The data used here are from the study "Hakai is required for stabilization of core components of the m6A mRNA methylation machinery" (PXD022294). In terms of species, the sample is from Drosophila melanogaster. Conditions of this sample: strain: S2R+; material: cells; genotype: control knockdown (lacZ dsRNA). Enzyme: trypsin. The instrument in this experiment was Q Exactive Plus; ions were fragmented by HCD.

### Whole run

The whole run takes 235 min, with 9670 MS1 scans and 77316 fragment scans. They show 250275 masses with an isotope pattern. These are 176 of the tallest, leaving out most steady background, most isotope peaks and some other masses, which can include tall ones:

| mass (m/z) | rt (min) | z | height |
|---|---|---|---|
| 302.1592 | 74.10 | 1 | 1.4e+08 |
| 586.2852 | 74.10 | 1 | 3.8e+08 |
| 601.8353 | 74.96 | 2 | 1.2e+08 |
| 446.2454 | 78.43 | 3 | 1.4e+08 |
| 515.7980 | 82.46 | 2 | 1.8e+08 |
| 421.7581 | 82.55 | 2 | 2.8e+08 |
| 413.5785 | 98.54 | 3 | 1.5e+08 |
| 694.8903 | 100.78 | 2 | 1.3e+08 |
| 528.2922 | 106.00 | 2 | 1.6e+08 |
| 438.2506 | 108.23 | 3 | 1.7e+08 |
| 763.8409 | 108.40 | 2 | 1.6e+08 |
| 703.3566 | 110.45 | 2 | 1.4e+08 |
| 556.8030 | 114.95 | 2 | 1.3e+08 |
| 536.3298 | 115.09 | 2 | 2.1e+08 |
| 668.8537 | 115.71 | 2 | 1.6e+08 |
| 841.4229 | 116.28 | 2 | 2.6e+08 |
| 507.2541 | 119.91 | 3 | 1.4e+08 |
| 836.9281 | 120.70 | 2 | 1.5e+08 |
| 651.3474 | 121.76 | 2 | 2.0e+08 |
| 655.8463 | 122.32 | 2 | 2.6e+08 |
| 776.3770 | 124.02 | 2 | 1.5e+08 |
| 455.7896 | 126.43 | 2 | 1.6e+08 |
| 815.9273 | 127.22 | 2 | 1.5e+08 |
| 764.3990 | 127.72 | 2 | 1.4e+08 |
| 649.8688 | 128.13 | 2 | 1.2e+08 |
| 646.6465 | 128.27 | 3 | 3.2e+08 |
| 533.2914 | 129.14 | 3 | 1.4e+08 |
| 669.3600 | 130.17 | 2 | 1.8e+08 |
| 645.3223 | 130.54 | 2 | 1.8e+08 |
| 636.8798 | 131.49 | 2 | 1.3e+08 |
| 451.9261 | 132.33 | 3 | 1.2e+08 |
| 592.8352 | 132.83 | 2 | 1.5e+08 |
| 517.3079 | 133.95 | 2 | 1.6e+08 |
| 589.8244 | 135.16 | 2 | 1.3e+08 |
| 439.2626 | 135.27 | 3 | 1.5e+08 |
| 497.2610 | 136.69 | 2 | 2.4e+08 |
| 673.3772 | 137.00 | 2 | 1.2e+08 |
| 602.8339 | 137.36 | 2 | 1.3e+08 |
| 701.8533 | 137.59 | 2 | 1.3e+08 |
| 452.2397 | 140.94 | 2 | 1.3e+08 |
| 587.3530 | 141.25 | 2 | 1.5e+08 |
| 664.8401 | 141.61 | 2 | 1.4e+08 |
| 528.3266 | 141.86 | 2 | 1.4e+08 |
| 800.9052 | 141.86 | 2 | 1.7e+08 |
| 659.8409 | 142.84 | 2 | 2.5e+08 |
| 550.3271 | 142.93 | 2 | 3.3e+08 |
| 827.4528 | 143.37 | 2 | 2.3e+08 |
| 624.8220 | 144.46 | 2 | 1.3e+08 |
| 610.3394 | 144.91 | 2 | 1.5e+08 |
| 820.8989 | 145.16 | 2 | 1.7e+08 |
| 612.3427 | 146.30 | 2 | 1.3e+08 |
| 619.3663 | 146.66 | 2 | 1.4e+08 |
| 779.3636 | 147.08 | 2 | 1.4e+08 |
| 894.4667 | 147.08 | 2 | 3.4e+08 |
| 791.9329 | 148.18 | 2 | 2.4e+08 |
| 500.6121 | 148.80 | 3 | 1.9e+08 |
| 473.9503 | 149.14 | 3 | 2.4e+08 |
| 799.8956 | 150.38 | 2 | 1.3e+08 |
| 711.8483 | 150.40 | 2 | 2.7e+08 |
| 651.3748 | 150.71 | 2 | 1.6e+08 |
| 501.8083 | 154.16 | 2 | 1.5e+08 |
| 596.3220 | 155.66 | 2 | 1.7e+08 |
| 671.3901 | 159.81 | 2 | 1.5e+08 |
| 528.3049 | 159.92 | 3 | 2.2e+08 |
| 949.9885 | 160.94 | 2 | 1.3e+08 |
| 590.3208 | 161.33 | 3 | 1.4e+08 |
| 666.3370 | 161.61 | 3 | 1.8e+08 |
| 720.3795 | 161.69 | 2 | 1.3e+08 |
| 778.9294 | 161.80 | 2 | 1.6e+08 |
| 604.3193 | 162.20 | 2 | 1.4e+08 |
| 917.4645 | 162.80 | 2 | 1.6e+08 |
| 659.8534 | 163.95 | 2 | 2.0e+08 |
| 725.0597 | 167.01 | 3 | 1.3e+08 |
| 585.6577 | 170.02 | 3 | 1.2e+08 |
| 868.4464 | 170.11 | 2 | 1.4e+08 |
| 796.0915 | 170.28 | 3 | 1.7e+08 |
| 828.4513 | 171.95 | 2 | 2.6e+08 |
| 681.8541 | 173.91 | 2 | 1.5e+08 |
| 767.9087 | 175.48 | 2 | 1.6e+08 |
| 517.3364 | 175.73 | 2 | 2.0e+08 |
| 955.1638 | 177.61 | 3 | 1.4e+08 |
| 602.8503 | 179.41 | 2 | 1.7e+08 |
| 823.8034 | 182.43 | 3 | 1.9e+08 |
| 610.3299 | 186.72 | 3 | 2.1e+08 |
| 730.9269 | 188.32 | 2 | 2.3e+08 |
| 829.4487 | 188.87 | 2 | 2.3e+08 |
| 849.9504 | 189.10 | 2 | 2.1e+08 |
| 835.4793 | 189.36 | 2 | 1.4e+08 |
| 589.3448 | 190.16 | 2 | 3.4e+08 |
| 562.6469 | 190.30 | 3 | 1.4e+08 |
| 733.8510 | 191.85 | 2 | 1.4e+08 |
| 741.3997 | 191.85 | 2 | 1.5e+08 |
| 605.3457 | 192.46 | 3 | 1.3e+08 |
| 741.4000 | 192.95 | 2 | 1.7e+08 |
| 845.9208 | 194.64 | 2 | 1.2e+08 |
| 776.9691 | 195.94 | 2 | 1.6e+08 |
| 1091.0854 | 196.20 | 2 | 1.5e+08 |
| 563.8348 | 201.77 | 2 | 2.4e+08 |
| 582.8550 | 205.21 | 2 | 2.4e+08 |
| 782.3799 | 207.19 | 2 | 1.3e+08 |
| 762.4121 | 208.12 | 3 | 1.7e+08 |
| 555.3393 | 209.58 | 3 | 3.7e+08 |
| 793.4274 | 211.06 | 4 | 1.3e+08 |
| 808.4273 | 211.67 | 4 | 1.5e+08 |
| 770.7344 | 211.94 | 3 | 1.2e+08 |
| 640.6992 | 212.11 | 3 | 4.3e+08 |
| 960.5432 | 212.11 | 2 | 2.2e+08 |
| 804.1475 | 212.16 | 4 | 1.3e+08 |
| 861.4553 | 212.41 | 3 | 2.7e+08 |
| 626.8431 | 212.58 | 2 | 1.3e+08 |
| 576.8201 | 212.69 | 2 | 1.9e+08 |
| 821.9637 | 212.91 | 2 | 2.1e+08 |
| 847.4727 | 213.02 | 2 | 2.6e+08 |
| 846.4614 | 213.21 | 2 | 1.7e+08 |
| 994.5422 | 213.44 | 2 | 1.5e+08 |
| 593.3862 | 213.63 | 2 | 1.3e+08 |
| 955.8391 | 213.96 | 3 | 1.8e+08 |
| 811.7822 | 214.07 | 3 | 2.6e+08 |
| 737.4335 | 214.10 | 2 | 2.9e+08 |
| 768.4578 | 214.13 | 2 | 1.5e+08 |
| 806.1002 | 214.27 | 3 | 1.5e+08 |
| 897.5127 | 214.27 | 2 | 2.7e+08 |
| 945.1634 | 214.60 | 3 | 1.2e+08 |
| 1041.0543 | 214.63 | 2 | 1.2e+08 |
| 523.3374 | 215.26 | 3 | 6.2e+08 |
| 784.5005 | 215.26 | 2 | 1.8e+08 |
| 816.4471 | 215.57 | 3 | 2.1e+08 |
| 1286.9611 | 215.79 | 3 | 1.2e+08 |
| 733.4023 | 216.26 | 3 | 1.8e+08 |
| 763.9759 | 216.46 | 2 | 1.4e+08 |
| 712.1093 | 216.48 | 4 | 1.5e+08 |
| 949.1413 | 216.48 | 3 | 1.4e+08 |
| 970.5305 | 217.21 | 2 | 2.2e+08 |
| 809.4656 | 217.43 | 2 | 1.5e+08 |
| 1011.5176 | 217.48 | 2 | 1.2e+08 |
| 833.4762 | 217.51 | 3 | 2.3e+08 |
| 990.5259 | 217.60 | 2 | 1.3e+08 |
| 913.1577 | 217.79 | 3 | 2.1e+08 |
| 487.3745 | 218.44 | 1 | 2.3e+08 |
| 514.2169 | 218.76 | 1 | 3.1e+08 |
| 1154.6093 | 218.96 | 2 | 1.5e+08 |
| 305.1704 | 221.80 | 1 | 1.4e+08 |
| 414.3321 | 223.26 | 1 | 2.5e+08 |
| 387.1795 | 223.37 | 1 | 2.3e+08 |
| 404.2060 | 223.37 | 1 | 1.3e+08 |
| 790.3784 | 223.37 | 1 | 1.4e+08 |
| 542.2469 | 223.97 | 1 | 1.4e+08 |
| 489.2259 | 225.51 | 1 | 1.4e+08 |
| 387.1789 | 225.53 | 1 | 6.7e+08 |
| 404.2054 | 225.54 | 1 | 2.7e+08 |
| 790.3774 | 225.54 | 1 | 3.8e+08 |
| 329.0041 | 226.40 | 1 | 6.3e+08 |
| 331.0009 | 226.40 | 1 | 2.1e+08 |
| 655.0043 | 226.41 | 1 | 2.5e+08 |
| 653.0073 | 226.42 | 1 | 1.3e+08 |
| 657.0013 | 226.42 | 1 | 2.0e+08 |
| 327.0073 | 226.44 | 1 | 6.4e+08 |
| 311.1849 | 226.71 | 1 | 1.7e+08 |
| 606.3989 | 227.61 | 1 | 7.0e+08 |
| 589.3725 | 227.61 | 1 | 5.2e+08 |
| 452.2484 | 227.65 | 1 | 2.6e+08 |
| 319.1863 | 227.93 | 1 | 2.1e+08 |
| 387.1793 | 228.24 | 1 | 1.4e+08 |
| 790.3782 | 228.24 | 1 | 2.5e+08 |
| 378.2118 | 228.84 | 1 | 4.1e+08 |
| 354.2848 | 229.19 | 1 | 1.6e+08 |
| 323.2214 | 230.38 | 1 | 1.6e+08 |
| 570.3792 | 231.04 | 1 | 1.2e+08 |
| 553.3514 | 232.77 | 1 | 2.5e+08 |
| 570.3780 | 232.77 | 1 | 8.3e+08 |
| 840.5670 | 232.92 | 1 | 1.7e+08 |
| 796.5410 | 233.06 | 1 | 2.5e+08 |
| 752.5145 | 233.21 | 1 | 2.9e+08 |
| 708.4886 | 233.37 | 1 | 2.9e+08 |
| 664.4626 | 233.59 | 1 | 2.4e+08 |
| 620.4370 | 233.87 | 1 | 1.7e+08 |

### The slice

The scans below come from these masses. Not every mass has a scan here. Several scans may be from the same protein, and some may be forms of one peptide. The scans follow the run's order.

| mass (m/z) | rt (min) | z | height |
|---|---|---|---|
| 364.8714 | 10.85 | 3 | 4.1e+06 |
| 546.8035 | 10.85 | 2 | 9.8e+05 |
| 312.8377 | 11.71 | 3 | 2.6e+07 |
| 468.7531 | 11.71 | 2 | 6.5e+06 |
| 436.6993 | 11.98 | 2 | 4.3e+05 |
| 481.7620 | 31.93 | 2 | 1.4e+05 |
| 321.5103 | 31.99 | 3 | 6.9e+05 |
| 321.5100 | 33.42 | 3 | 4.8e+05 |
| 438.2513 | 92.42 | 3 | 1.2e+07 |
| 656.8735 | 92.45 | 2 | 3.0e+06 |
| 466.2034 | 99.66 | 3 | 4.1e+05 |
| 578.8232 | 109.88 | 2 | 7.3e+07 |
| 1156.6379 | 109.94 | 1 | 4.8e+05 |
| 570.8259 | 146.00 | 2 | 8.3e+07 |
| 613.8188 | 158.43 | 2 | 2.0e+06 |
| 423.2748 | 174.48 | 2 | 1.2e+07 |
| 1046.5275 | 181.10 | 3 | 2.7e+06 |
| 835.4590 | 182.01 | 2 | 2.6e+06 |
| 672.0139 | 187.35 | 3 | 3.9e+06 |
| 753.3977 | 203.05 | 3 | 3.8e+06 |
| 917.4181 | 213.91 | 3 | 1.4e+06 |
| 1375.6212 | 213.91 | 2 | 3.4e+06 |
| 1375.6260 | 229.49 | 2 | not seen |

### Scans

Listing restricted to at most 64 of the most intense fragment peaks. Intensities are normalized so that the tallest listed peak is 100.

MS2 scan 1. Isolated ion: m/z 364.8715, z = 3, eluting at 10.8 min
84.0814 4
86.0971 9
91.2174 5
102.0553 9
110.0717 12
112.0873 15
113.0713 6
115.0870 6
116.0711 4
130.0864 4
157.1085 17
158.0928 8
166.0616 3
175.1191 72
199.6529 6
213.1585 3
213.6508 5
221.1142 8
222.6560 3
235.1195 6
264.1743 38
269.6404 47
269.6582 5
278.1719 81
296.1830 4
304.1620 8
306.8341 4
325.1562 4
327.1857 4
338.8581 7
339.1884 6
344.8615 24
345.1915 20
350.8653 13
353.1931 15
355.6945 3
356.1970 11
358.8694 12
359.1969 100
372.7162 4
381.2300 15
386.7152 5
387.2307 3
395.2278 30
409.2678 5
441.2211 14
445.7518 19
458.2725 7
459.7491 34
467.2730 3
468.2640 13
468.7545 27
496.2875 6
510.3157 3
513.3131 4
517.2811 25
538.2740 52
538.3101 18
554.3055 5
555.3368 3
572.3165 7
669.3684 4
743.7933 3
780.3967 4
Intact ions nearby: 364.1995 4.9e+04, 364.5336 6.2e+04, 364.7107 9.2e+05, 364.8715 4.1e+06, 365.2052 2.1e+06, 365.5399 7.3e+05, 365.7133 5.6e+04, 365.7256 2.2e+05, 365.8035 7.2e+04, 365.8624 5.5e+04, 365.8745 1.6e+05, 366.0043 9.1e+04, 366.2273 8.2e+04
Leading candidate: RRLEPHER, probability 99%
Peak labels:
mz,ion
86.0971,Imm-L/I
102.0553,Imm-E
110.0717,Imm-H
112.0873,Imm-R-17
157.1085,b2^2+
158.0928,y1-17
175.1191,y1
213.6508,b3^2+
221.1142,y3^2+
235.1195,int(PH)
269.6404,y4^2+
269.6582,b4-17^2+
278.1719,b4^2+
296.1830,b2-17
304.1620,y2
325.1562,y5-18^2+
358.8694,p-18^3+
359.1969,p-17^3+
386.7152,b6-17^2+
395.2278,b6^2+
409.2678,b3-17
441.2211,y3
459.7491,b7^2+
468.7545,y7^2+
496.2875,int(RLEP)
538.2740,y4
538.3101,b4-17
555.3368,b4
780.3967,y6

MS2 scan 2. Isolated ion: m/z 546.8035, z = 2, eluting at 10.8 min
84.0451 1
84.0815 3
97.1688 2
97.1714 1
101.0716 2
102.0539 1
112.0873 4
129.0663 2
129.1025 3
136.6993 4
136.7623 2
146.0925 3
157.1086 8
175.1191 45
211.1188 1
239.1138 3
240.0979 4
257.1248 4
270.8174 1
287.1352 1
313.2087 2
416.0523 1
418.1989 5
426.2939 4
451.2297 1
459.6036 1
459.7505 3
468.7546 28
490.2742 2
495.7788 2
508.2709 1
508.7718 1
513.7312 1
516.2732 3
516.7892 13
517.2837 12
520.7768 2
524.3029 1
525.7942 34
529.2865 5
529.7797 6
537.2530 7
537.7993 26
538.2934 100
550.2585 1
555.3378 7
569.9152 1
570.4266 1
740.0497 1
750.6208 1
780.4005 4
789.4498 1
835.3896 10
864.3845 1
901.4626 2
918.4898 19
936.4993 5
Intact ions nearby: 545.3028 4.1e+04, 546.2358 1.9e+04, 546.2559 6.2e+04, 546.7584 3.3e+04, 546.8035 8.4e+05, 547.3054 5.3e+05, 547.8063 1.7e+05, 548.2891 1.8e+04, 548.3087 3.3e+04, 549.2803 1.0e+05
Same neutral mass as scan 1, at another charge and at about the same time. Recurring here: that scan's b4, b7^2+, y1, y6 and y7^2+.
Leading candidate: RRLEPHER, probability 99%
Peak labels:
mz,ion
84.0451,Imm-E-18
102.0539,Imm-E
112.0873,Imm-R-17
157.1086,y1-18
175.1191,y1
287.1352,y2-17
313.2087,b2
426.2939,b3
459.7505,b7^2+
468.7546,y7^2+
537.7993,p-18^2+
538.2934,p-17^2+
555.3378,b4
780.4005,y6
789.4498,b6
901.4626,b7-17
918.4898,b7
936.4993,y7

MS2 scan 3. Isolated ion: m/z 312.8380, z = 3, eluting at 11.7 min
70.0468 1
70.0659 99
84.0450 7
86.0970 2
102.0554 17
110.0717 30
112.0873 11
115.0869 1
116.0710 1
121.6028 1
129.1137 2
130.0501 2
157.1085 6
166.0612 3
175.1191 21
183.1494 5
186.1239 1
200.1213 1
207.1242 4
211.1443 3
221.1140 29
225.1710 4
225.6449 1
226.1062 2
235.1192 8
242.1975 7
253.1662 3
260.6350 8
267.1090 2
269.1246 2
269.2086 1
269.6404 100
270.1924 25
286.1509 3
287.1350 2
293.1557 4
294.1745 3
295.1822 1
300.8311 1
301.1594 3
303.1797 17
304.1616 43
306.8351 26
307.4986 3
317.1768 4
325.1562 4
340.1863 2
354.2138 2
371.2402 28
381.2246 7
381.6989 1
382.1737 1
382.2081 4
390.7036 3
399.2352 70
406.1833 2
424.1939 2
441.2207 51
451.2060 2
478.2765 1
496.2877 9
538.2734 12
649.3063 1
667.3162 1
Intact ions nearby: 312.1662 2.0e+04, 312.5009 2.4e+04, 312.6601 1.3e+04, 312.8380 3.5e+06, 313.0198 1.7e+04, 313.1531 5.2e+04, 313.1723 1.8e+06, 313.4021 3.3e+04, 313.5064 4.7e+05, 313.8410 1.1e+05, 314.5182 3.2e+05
Against scan 2, this peptide measures about 156.10 Da lighter. Recurring here: that scan's y1. Shifted by that mass, divided by the ion's charge: scan 2's b3 to 270.1924 (b2 here), b4 to 399.2352 (b3 here), b7^2+ to 381.6989 (b6^2+ here), y7^2+ to 390.7036 (y6^2+ here).
Leading candidate: RLEPHER, probability 99%
Peak labels:
mz,ion
70.0659,Imm-P
84.0450,Imm-E-18
86.0970,Imm-L/I
102.0554,Imm-E
110.0717,Imm-H
112.0873,Imm-R-17
129.1137,a1
157.1085,y1-18
175.1191,y1
200.1213,b3^2+
207.1242,int(PH-28)
221.1140,y3^2+
235.1192,int(PH)
242.1975,a2
253.1662,b2-17
260.6350,y4-18^2+
267.1090,int(HE)
269.6404,y4^2+
270.1924,b2
286.1509,y2-18
287.1350,y2-17
304.1616,y2
306.8351,p-18^3+
317.1768,b5^2+
325.1562,y5-18^2+
340.1863,int(LEP)
371.2402,a3
381.2246,b3-18
381.6989,b6^2+
382.2081,b3-17
390.7036,y6^2+
399.2352,b3
424.1939,y3-17
441.2207,y3
478.2765,b4-18
496.2877,b4
538.2734,y4
649.3063,y5-18
667.3162,y5

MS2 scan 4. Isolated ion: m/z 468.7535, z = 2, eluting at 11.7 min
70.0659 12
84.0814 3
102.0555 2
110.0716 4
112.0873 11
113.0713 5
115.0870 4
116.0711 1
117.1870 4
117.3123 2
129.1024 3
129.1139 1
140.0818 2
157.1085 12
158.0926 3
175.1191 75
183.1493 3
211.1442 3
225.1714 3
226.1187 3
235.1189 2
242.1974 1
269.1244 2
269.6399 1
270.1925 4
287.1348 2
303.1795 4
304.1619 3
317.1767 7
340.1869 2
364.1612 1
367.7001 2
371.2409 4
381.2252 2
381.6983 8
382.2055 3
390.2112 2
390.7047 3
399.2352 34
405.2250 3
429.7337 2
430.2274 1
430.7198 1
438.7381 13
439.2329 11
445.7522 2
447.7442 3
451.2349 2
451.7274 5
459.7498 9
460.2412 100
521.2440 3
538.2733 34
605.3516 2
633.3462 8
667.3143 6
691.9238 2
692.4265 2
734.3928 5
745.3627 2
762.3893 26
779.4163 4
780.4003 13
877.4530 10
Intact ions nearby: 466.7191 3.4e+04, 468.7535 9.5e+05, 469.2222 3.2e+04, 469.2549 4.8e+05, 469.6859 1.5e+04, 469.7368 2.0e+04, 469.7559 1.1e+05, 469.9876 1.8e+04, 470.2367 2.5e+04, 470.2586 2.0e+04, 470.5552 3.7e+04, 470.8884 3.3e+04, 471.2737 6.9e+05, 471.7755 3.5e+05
Same neutral mass as scan 3, at another charge and at about the same time. Recurring here: scan 3's b5^2+, b6^2+, y1, y2, y4, y4^2+, y5 and y6^2+.
Leading candidate: RLEPHER, probability 99%
Peak labels:
mz,ion
70.0659,Imm-P
102.0555,Imm-E
110.0716,Imm-H
112.0873,Imm-R-17
129.1139,a1
157.1085,y1-18
158.0926,y1-17
175.1191,y1
235.1189,int(PH)
242.1974,a2
269.6399,y4^2+
270.1925,b2
287.1348,y2-17
304.1619,y2
317.1767,b5^2+
340.1869,int(LEP)
364.1612,int(EPH)
371.2409,a3
381.2252,b3-18
381.6983,b6^2+
382.2055,b3-17
390.7047,y6^2+
399.2352,b3
459.7498,p-18^2+
460.2412,p-17^2+
521.2440,y4-17
538.2733,y4
605.3516,a5
633.3462,b5
667.3143,y5
734.3928,a6
745.3627,b6-17
762.3893,b6
780.4003,y6

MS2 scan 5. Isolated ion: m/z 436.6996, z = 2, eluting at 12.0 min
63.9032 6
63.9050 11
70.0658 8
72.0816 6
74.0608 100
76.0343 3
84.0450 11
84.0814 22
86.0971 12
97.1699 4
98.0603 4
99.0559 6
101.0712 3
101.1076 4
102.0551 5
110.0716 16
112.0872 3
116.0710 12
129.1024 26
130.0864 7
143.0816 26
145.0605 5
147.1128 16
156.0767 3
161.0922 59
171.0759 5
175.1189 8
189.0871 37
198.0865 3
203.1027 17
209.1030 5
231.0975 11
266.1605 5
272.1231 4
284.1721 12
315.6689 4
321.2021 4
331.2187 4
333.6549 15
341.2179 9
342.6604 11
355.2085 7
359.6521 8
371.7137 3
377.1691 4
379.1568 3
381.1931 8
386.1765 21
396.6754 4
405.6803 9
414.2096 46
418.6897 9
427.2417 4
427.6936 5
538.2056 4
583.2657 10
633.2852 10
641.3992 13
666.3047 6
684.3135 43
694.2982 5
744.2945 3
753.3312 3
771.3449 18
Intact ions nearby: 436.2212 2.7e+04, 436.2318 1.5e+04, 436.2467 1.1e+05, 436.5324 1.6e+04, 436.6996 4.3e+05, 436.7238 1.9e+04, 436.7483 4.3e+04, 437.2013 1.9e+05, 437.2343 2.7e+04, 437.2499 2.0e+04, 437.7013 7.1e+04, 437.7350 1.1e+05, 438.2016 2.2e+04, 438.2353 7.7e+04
Leading candidate: none found

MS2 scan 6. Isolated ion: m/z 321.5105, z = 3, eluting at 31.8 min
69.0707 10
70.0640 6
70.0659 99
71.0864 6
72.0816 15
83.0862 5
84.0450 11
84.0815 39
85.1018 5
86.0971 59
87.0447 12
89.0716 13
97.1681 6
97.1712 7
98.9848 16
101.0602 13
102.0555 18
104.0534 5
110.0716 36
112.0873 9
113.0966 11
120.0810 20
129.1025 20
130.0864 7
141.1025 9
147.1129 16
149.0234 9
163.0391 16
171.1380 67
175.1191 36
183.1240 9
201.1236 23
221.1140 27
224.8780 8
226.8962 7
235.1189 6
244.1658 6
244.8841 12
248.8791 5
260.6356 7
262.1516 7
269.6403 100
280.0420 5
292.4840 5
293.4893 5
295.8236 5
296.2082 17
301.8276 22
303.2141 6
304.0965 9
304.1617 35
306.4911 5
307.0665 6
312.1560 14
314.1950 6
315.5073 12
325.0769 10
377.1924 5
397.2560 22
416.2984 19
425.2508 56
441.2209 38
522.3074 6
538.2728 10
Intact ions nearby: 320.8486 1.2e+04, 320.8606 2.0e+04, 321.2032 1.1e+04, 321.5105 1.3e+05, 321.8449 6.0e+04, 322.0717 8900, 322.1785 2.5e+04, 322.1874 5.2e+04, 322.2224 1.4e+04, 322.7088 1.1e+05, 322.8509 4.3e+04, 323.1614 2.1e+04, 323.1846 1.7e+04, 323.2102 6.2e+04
Relative to scan 4, this peptide measures about 26.02 Da heavier. Shared peaks include that scan's y1, y2, y4 and y4^2+. Shifted by that mass: scan 4's b2 to 296.2082, b3 to 425.2508.
Leading candidate: [+26.0157]-RLEPHER, probability 85%
Peak labels:
mz,ion
70.0659,Imm-P
84.0450,Imm-E-18
86.0971,Imm-L/I
102.0555,Imm-E
110.0716,Imm-H
112.0873,Imm-R-17
175.1191,y1
183.1240,b1
221.1140,y3^2+
235.1189,int(PH)
260.6356,y4-18^2+
269.6403,y4^2+
296.2082,b2
304.1617,y2
315.5073,p-18^3+
397.2560,a3
425.2508,b3
441.2209,y3
522.3074,b4
538.2728,y4

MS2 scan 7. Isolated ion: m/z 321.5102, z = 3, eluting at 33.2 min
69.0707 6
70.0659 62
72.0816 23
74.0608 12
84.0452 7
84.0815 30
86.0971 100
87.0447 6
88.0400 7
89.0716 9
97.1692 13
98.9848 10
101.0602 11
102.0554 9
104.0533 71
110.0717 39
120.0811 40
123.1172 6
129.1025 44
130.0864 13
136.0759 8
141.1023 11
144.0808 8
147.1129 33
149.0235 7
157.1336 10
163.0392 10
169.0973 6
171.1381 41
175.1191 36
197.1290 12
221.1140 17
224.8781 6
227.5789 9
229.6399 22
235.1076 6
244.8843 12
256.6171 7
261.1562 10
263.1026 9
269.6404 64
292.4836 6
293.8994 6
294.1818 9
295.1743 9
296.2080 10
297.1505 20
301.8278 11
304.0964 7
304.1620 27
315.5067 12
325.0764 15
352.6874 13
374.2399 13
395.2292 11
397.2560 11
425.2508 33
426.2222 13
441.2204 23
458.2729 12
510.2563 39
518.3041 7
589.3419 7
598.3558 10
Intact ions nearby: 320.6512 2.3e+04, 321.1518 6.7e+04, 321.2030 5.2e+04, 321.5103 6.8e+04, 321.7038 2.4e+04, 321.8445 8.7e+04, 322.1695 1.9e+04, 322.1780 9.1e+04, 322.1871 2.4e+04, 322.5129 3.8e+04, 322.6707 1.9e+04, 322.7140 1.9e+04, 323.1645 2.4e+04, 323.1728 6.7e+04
Same precursor as scan 6. Shared peaks include that scan's b2, b3, y1, y2, y3, y3^2+ and y4^2+.
Leading candidate: [+26.0157]-RLEPHER, probability 75%
Peak labels:
mz,ion
70.0659,Imm-P
84.0452,Imm-E-18
86.0971,Imm-L/I
102.0554,Imm-E
110.0717,Imm-H
175.1191,y1
221.1140,y3^2+
269.6404,y4^2+
296.2080,b2
304.1620,y2
315.5067,p-18^3+
397.2560,a3
425.2508,b3
441.2204,y3

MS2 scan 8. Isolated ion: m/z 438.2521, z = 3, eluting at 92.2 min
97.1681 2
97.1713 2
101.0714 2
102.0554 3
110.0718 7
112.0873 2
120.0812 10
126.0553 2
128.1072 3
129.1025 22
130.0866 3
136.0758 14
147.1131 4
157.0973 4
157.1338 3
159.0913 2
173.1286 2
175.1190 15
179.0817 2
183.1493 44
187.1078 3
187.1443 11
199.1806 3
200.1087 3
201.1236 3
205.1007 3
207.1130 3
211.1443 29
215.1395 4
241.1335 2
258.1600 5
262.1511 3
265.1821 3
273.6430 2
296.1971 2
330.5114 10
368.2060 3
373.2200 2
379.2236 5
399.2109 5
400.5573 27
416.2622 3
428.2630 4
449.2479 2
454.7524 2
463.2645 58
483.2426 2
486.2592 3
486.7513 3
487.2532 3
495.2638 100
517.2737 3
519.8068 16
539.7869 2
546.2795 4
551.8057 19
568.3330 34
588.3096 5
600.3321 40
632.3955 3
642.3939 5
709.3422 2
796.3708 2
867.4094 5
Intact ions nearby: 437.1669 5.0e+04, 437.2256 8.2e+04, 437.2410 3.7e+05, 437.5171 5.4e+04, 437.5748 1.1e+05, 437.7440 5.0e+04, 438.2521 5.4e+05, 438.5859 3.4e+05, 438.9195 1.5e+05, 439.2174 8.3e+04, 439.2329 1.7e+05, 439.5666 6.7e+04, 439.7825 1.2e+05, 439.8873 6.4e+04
Leading candidate: LPLPM[+15.9949]SEVVRR, probability 99%
Peak labels:
mz,ion
102.0554,Imm-E
112.0873,Imm-R-17
175.1190,y1
183.1493,a2
211.1443,b2
265.1821,y4^2+
330.5114,y8^3+
368.2060,y9^3+
373.2200,y6^2+
400.5573,y10^3+
463.2645,y8-64^2+
486.2592,y8-18^2+
486.7513,y8-17^2+
487.2532,y8-17^2+ iso1
495.2638,y8^2+
519.8068,y9-64^2+
551.8057,y9^2+
568.3330,y10-64^2+
600.3321,y10^2+
Probably mixed in: KVTIASYFHSR (3+, m/z 436.91): y2 262.1511, y3 399.2109, y4 546.2795, y5 709.3422, y6 796.3708, y7 867.4094

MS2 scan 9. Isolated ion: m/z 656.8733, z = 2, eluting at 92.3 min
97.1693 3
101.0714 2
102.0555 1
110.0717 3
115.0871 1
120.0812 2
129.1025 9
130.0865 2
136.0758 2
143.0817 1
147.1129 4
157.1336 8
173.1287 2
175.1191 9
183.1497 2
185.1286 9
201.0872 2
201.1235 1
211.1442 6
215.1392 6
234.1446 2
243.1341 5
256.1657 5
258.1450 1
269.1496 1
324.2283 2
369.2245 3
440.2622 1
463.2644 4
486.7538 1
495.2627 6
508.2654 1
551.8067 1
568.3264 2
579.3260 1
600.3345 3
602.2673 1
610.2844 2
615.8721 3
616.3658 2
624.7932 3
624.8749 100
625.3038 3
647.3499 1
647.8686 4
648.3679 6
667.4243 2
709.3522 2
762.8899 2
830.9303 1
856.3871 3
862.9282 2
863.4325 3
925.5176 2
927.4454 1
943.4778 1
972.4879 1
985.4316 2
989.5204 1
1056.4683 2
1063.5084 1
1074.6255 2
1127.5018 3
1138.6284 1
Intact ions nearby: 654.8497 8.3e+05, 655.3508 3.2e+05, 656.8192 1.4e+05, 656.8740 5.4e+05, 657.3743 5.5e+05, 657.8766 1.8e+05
The same neutral mass as scan 8, at another charge and at about the same time. The peaks in common include scan 8's b2, y1, y8^2+, y9^2+ and y10^2+.
Leading candidate: LPLPM[+15.9949]SEVVRR, probability 99%
Peak labels:
mz,ion
102.0555,Imm-E
175.1191,y1
183.1497,a2
211.1442,b2
324.2283,b3
463.2644,y8-64^2+
486.7538,y8-17^2+
495.2627,y8^2+
551.8067,y9^2+
600.3345,y10^2+
624.8749,p-64^2+
647.8686,p-18^2+
648.3679,p-18^2+ iso1
925.5176,y8-64
972.4879,y8-17
989.5204,y8
1074.6255,b10-64
1138.6284,b10

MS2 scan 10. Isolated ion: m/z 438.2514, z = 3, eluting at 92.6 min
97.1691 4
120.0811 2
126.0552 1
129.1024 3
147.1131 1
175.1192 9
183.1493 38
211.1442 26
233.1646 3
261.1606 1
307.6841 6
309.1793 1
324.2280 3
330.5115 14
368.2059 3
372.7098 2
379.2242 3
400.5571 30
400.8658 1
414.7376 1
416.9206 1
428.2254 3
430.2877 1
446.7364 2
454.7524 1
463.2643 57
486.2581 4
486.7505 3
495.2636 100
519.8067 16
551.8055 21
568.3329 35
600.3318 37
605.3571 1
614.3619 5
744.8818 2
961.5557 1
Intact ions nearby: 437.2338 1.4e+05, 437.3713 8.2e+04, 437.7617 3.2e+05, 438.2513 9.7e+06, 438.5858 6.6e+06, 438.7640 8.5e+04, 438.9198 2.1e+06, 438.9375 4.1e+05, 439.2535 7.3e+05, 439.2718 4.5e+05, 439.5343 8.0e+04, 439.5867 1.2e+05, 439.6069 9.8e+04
The same neutral mass as scan 9, at another charge and at about the same time. Recurring here: scan 9's b2, b3, y1, y8^2+, y9^2+ and y10^2+.
Leading candidate: LPLPM[+15.9949]SEVVRR, probability 99%
Peak labels:
mz,ion
175.1192,y1
183.1493,a2
211.1442,b2
324.2280,b3
330.5115,y8^3+
368.2059,y9^3+
400.5571,y10^3+
414.7376,y7-64^2+
416.9206,p-64^3+
430.2877,y3
446.7364,y7^2+
463.2643,y8-64^2+
486.2581,y8-18^2+
486.7505,y8-17^2+
495.2636,y8^2+
519.8067,y9-64^2+
551.8055,y9^2+
568.3329,y10-64^2+
600.3318,y10^2+

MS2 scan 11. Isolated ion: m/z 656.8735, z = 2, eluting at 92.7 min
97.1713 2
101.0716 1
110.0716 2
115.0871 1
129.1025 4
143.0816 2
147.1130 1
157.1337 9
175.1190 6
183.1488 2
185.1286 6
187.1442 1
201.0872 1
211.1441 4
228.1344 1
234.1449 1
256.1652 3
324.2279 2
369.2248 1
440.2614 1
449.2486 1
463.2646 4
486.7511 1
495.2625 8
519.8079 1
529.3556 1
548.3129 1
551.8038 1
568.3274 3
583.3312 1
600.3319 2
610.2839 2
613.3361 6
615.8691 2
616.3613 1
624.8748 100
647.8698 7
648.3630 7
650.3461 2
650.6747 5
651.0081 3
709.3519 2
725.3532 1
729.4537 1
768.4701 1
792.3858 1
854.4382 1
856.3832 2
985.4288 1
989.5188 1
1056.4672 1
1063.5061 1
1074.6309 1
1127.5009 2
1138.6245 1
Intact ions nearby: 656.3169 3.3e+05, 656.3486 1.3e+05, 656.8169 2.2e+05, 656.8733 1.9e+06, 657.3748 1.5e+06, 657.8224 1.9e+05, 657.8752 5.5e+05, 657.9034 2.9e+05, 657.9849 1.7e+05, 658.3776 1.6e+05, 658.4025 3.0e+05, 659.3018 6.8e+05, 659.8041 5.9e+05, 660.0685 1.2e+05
The same neutral mass as scan 10, in a different charge state and at about the same time. Shared peaks include scan 10's b2, b3, y1, y8^2+, y9^2+ and y10^2+.
Leading candidate: LPLPM[+15.9949]SEVVRR, probability 99%
Peak labels:
mz,ion
175.1190,y1
183.1488,a2
211.1441,b2
324.2279,b3
463.2646,y8-64^2+
486.7511,y8-17^2+
495.2625,y8^2+
519.8079,y9-64^2+
529.3556,y4
551.8038,y9^2+
600.3319,y10^2+
624.8748,p-64^2+
647.8698,p-18^2+
648.3630,p-17^2+
989.5188,y8
1074.6309,b10-64
1138.6245,b10

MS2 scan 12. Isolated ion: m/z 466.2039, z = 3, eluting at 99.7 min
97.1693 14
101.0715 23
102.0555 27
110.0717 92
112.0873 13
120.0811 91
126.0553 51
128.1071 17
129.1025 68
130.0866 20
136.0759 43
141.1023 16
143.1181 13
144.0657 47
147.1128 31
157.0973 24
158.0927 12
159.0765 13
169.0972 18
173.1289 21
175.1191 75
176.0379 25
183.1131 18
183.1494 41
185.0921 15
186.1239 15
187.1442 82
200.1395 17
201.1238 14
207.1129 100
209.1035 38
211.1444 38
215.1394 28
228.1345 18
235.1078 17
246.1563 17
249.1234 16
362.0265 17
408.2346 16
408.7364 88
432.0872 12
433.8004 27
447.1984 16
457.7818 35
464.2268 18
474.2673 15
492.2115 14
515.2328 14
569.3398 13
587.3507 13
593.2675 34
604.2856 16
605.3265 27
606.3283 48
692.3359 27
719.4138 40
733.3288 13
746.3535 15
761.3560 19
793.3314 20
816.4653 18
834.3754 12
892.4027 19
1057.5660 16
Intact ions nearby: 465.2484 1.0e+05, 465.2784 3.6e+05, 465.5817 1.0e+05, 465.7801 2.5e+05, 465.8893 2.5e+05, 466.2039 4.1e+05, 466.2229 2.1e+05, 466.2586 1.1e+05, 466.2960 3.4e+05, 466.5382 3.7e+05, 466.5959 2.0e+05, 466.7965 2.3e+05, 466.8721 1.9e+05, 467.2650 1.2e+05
Leading candidate: unidentified

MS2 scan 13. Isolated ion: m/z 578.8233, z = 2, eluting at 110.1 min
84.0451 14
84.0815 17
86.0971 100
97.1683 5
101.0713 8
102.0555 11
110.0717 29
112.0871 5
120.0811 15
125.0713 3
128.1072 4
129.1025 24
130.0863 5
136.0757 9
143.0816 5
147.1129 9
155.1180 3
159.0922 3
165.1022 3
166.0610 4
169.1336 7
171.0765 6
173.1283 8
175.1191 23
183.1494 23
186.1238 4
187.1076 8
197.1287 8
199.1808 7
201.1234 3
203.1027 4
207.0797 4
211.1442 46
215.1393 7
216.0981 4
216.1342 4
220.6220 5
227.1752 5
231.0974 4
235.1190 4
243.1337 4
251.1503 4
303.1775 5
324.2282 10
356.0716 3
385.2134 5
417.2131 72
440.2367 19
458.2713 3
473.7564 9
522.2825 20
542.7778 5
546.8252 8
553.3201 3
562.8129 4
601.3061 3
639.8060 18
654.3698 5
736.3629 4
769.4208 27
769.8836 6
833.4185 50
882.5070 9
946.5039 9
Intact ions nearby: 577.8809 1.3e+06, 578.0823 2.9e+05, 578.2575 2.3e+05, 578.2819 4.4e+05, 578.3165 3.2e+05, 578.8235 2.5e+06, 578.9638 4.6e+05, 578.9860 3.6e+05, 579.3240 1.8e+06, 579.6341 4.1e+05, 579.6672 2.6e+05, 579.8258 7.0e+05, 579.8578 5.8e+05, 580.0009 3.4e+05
Compared with scan 9, this peptide measures about 156.10 Da lighter. The peaks in common include that scan's b2, b3 and y1. Shifted by that mass, divided by the ion's charge: that scan's y8 to 833.4185 (y7 here), y8^2+ to 417.2131 (y7^2+ here), y9^2+ to 473.7564 (y8^2+ here), y10^2+ to 522.2825 (y9^2+ here).
Leading candidate: LPLPM[+15.9949]SEVVR, probability 99%
Peak labels:
mz,ion
84.0451,Imm-E-18
86.0971,Imm-L/I
102.0555,Imm-E
112.0871,Imm-R-17
175.1191,y1
183.1494,a2
211.1442,b2
324.2282,b3
385.2134,y7-64^2+
417.2131,y7^2+
473.7564,y8^2+
522.2825,y9^2+
546.8252,p-64^2+
736.3629,y6
769.4208,y7-64
833.4185,y7
882.5070,y8-64
946.5039,y8

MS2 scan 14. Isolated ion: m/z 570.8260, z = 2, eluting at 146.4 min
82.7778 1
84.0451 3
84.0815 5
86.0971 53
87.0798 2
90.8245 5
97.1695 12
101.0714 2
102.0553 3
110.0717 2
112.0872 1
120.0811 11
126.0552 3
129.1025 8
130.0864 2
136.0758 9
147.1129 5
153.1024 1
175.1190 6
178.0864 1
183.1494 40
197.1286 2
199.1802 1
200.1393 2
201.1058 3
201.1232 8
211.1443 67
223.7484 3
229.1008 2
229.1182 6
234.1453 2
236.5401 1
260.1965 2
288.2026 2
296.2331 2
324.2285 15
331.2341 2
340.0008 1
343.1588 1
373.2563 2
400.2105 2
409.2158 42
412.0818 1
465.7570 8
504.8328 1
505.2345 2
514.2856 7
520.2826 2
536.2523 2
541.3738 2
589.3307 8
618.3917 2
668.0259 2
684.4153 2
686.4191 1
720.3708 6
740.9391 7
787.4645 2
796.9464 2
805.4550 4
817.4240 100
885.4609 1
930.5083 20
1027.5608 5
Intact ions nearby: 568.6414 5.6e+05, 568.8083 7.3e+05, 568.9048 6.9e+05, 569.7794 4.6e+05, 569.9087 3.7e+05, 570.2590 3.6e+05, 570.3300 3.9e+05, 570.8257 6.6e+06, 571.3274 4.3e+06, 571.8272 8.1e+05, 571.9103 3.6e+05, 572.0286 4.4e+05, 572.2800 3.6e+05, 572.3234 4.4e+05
Against scan 13, the neutral mass is about 15.99 Da lighter. Recurring here: scan 13's b2, b3 and y1. Shifted by that mass, divided by the ion's charge: that scan's y6 to 720.3708, y7 to 817.4240, y7^2+ to 409.2158, y8 to 930.5083, y8^2+ to 465.7570.
Leading candidate: LPLPMSEVVR, probability 99%
Peak labels:
mz,ion
84.0451,Imm-E-18
86.0971,Imm-L/I
102.0553,Imm-E
112.0872,Imm-R-17
175.1190,y1
183.1494,a2
201.1058,int(PM-28)
201.1232,int(EV-28)
211.1443,b2
229.1008,int(PM)
229.1182,int(EV)
296.2331,a3
324.2285,b3
373.2563,y3
400.2105,y7-18^2+
409.2158,y7^2+
465.7570,y8^2+
514.2856,y9^2+
589.3307,y5
720.3708,y6
817.4240,y7
930.5083,y8
1027.5608,y9

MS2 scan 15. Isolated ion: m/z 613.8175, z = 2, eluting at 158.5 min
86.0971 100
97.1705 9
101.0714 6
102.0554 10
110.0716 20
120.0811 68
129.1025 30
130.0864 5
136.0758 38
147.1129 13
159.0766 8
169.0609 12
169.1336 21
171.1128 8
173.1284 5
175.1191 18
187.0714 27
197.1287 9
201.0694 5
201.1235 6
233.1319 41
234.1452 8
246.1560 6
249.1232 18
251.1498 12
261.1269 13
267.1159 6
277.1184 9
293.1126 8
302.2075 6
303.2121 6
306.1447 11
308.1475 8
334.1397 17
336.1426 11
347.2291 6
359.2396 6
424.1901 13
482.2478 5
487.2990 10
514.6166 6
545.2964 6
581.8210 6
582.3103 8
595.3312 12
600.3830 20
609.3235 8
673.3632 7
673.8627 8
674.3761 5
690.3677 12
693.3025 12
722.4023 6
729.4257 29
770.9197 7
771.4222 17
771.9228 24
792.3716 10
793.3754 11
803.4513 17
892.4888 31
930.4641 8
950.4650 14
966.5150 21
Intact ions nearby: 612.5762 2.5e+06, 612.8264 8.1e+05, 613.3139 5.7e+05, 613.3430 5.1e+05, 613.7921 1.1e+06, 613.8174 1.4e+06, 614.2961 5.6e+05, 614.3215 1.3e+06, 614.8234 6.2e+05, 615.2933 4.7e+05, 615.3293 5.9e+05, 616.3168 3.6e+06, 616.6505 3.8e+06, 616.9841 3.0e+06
Leading candidate: M[+15.9949]LYLEDVLSK, probability 99%
Peak labels:
mz,ion
86.0971,Imm-L/I
102.0554,Imm-E
129.1025,y1-18
130.0864,y1-17
136.0758,Imm-Y
147.1129,y1
197.1287,b2-64
233.1319,a2
234.1452,y2
261.1269,b2
347.2291,y3
424.1901,b3
581.8210,p-64^2+
690.3677,y6
803.4513,y7
966.5150,y8

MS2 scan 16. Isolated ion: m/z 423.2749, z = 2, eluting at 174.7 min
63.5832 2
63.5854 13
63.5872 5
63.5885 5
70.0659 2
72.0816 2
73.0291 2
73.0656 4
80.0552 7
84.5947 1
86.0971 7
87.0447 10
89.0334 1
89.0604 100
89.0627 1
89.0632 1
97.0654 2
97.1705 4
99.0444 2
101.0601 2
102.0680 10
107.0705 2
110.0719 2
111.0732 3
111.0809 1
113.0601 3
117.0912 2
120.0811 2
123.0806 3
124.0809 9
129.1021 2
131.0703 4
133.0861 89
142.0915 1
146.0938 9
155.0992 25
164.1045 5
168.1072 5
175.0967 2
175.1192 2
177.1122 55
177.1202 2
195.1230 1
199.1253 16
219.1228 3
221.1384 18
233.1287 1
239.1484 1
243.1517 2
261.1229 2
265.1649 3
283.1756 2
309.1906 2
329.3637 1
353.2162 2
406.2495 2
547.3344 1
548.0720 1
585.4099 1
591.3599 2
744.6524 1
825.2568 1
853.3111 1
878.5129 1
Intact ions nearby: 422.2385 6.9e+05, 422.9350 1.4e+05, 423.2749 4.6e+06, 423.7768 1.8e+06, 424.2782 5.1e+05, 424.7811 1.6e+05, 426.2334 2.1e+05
Leading candidate: no confident match

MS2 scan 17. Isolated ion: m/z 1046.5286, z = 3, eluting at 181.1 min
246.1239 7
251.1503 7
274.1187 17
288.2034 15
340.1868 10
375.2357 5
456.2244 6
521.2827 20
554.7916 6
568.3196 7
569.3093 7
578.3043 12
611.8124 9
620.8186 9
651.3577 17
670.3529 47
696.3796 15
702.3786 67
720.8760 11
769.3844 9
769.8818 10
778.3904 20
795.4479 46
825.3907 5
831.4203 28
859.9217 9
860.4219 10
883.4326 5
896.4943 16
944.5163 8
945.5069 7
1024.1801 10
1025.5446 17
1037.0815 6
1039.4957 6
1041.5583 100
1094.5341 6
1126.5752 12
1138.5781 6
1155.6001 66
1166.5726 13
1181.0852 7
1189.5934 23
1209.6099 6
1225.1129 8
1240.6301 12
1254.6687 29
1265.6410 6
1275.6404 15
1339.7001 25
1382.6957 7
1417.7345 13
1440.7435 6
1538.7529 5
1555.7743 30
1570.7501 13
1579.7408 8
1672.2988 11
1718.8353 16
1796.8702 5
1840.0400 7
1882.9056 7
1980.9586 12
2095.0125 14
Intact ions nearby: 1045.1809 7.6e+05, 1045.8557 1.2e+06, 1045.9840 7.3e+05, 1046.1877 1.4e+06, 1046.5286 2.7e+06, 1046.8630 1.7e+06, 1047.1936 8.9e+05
Leading candidate: none found

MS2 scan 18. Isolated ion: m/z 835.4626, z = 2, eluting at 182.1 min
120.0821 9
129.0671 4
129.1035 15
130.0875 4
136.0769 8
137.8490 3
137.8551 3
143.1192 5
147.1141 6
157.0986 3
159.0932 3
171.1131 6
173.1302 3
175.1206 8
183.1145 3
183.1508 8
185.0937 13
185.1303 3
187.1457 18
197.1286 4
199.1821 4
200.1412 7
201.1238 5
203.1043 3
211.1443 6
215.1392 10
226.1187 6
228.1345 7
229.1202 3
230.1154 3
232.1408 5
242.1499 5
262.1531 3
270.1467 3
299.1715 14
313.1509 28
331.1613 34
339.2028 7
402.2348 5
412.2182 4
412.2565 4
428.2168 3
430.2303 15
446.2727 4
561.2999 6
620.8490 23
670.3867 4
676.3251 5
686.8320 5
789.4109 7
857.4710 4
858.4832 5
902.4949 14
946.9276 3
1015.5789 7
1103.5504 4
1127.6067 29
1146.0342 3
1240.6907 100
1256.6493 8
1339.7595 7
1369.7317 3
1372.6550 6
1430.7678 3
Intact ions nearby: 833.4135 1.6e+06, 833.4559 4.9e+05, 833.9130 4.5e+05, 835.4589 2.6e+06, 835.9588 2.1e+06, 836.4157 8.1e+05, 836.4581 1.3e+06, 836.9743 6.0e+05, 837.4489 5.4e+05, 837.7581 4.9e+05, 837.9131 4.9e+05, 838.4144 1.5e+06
Leading candidate: TTQVPQILLDDAISR, probability 99%
Peak labels:
mz,ion
173.1302,int(IS-28)
175.1206,y1
183.1145,int(IS-18)
185.0937,b2-18
185.1303,int(AI)
197.1286,int(VP)
200.1412,int(QV-28)
201.1238,int(IS)
203.1043,b2
226.1187,int(PQ)
228.1345,int(QV)
229.1202,int(LD)
230.1154,int(TQ)
242.1499,int(QI)
262.1531,y2
313.1509,b3-18
331.1613,b3
339.2028,int(PQI)
402.2348,a4
412.2182,b4-18
430.2303,b4
446.2727,y4
561.2999,y5
620.8490,y11^2+
670.3867,y12^2+
676.3251,y6
789.4109,y7
902.4949,y8
1015.5789,y9
1240.6907,y11
1339.7595,y12

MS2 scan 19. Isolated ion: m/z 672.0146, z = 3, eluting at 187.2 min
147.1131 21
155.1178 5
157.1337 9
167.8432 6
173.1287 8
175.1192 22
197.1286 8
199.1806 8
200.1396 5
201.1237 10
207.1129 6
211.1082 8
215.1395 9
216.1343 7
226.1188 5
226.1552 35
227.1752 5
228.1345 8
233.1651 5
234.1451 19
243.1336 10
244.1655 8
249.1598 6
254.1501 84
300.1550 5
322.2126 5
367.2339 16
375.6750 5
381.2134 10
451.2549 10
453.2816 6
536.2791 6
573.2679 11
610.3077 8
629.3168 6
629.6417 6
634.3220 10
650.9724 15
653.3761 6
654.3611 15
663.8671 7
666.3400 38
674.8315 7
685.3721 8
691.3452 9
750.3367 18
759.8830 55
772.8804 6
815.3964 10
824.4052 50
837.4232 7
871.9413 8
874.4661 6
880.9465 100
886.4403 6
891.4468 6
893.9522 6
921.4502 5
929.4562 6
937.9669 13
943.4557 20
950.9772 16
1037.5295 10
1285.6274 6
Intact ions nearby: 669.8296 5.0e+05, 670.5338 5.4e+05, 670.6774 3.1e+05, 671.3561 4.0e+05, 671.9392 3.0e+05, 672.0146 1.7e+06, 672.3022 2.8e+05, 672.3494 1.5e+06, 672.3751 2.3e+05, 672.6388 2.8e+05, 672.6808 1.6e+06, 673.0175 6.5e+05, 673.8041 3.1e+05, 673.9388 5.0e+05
Leading candidate: LNIPDWFRHYNKGPEK, probability 75%
Peak labels:
mz,ion
147.1131,y1
200.1396,a2
211.1082,b2-17
228.1345,b2
536.2791,b5-17
634.3220,y15^3+
654.3611,y6-18
666.3400,p-17^3+
837.4232,y13^2+
886.4403,b7
893.9522,y14^2+
950.9772,y15^2+

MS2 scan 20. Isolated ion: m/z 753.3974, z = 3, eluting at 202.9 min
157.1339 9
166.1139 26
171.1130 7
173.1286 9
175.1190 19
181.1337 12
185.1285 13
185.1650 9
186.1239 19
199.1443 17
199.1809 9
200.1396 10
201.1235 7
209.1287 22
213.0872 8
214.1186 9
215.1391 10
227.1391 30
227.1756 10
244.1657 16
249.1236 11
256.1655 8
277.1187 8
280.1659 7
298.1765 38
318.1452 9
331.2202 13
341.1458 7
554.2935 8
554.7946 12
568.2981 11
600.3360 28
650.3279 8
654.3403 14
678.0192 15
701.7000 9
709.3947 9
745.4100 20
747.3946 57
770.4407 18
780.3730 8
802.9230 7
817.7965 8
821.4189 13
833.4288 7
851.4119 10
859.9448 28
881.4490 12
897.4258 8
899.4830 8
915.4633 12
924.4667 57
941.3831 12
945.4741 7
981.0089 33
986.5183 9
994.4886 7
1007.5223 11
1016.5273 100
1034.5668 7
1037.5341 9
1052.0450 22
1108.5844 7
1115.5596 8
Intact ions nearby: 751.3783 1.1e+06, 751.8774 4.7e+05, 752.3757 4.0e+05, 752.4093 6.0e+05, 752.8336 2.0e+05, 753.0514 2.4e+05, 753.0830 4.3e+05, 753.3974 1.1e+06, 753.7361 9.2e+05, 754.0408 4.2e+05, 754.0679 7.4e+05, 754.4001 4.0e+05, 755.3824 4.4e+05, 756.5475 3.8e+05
Leading candidate: not identified

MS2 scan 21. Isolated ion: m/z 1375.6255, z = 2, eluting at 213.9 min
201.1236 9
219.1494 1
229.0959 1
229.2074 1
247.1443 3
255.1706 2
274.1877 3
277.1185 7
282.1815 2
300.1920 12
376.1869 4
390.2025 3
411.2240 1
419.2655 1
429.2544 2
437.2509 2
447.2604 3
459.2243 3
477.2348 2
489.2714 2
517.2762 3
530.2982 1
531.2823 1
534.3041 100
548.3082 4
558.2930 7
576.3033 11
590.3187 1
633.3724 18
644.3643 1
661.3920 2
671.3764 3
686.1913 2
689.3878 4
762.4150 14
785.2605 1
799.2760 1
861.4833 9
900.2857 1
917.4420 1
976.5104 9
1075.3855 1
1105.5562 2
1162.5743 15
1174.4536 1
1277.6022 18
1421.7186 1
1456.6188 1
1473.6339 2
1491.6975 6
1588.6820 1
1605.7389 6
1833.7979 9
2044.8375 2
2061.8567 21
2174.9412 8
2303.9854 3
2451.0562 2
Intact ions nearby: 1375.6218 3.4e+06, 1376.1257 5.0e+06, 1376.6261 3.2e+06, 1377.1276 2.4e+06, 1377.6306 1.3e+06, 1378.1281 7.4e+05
Leading candidate: SLVFEIC[+125.0477]C[+125.0477]NDVDGEDVEVPYVR, probability 99%
Peak labels:
mz,ion
201.1236,b2
219.1494,int(VF-28)
247.1443,int(VF)
274.1877,y2
277.1185,int(FE)
282.1815,b3-18
300.1920,b3
376.1869,int(VFE)
390.2025,int(FEI)
419.2655,a4
429.2544,b4-18
437.2509,y3
447.2604,b4
489.2714,int(LVFE)
517.2762,y4-17
534.3041,y4
548.3082,a5
558.2930,b5-18
576.3033,b5
633.3724,y5
661.3920,a6
671.3764,b6-18
686.1913,int(C[+125.0477]C[+125.0477]ND)
689.3878,b6
762.4150,y6
861.4833,y7
917.4420,b7
976.5104,y8
1105.5562,y9
1162.5743,y10
1277.6022,y11
1456.6188,b11-17
1473.6339,b11
1491.6975,y13
1605.7389,y14
1833.7979,y15
2044.8375,y16-17
2061.8567,y16
2174.9412,y17
2303.9854,y18
2451.0562,y19

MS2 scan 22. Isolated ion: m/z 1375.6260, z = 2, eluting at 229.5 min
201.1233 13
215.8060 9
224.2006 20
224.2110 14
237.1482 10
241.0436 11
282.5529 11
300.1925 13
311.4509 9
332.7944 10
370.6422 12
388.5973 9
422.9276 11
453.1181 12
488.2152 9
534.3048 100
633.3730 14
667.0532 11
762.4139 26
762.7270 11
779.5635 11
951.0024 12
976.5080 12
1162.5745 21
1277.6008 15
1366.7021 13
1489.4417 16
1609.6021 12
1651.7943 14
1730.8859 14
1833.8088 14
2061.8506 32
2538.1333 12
Same precursor as scan 21, but 16 min later. The peaks in common include scan 21's y4, y5, y6, y8, y10, y11, y15 and y16.
Leading candidate: SLVFEIC[+125.0477]C[+125.0477]NDVDGEDVEVPYVR, probability 90%
Peak labels:
mz,ion
201.1233,b2
300.1925,b3
534.3048,y4
633.3730,y5
762.4139,y6
976.5080,y8
1162.5745,y10
1277.6008,y11
1833.8088,y15
2061.8506,y16

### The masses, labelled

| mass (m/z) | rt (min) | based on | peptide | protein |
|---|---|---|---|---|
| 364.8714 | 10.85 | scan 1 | RRLEPHER | Uba1 |
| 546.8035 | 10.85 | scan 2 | RRLEPHER | Uba1 |
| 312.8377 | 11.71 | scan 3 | RLEPHER | Uba1 |
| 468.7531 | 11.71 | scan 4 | RLEPHER | Uba1 |
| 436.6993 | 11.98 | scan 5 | unlabelled | - |
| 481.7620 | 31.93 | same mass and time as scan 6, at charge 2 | [+26.0157]-RLEPHER | Uba1 |
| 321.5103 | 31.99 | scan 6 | [+26.0157]-RLEPHER | Uba1 |
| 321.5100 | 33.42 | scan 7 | [+26.0157]-RLEPHER (uncertain) | Uba1, if the peptide is right |
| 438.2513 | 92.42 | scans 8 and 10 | LPLPM[+15.9949]SEVVRR | Uba1 |
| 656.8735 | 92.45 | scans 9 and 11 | LPLPM[+15.9949]SEVVRR | Uba1 |
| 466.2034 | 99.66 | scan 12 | unlabelled | - |
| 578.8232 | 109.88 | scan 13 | LPLPM[+15.9949]SEVVR | Uba1 |
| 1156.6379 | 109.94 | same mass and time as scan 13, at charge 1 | LPLPM[+15.9949]SEVVR | Uba1 |
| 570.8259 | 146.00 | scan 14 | LPLPMSEVVR | Uba1 |
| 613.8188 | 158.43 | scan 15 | M[+15.9949]LYLEDVLSK | Rhau |
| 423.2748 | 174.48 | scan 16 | unlabelled | - |
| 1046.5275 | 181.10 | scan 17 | unlabelled | - |
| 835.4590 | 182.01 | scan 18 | TTQVPQILLDDAISR | Rhau |
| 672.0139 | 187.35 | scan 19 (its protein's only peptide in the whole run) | LNIPDWFRHYNKGPEK (uncertain) | Uncharacterized protein, isoform K (M9PDE6), if the peptide is right (rests on one peptide) |
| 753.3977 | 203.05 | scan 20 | unlabelled | - |
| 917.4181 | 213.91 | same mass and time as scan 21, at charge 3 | SLVFEIC[+125.0477]C[+125.0477]NDVDGEDVEVPYVR | Uba1 |
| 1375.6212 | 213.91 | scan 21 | SLVFEIC[+125.0477]C[+125.0477]NDVDGEDVEVPYVR | Uba1 |
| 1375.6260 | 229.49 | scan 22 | SLVFEIC[+125.0477]C[+125.0477]NDVDGEDVEVPYVR | Uba1 |

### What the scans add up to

- Scans 1, 2, 3, 4, 6, 8, 9, 10, 11, 13, 14, 21 and 22: 5 peptides of E1 ubiquitin-activating enzyme (Uba1, Q8T0L3). These scans cover residues 1144-1154 and 1158-1187 of its 1191 residues. Scan 7 may belong here too.
- Scans 15 and 18: 2 peptides of RNA helicase (Rhau, Q8SWT2). These scans cover residues 183-197 and 339-348 of its 942 residues.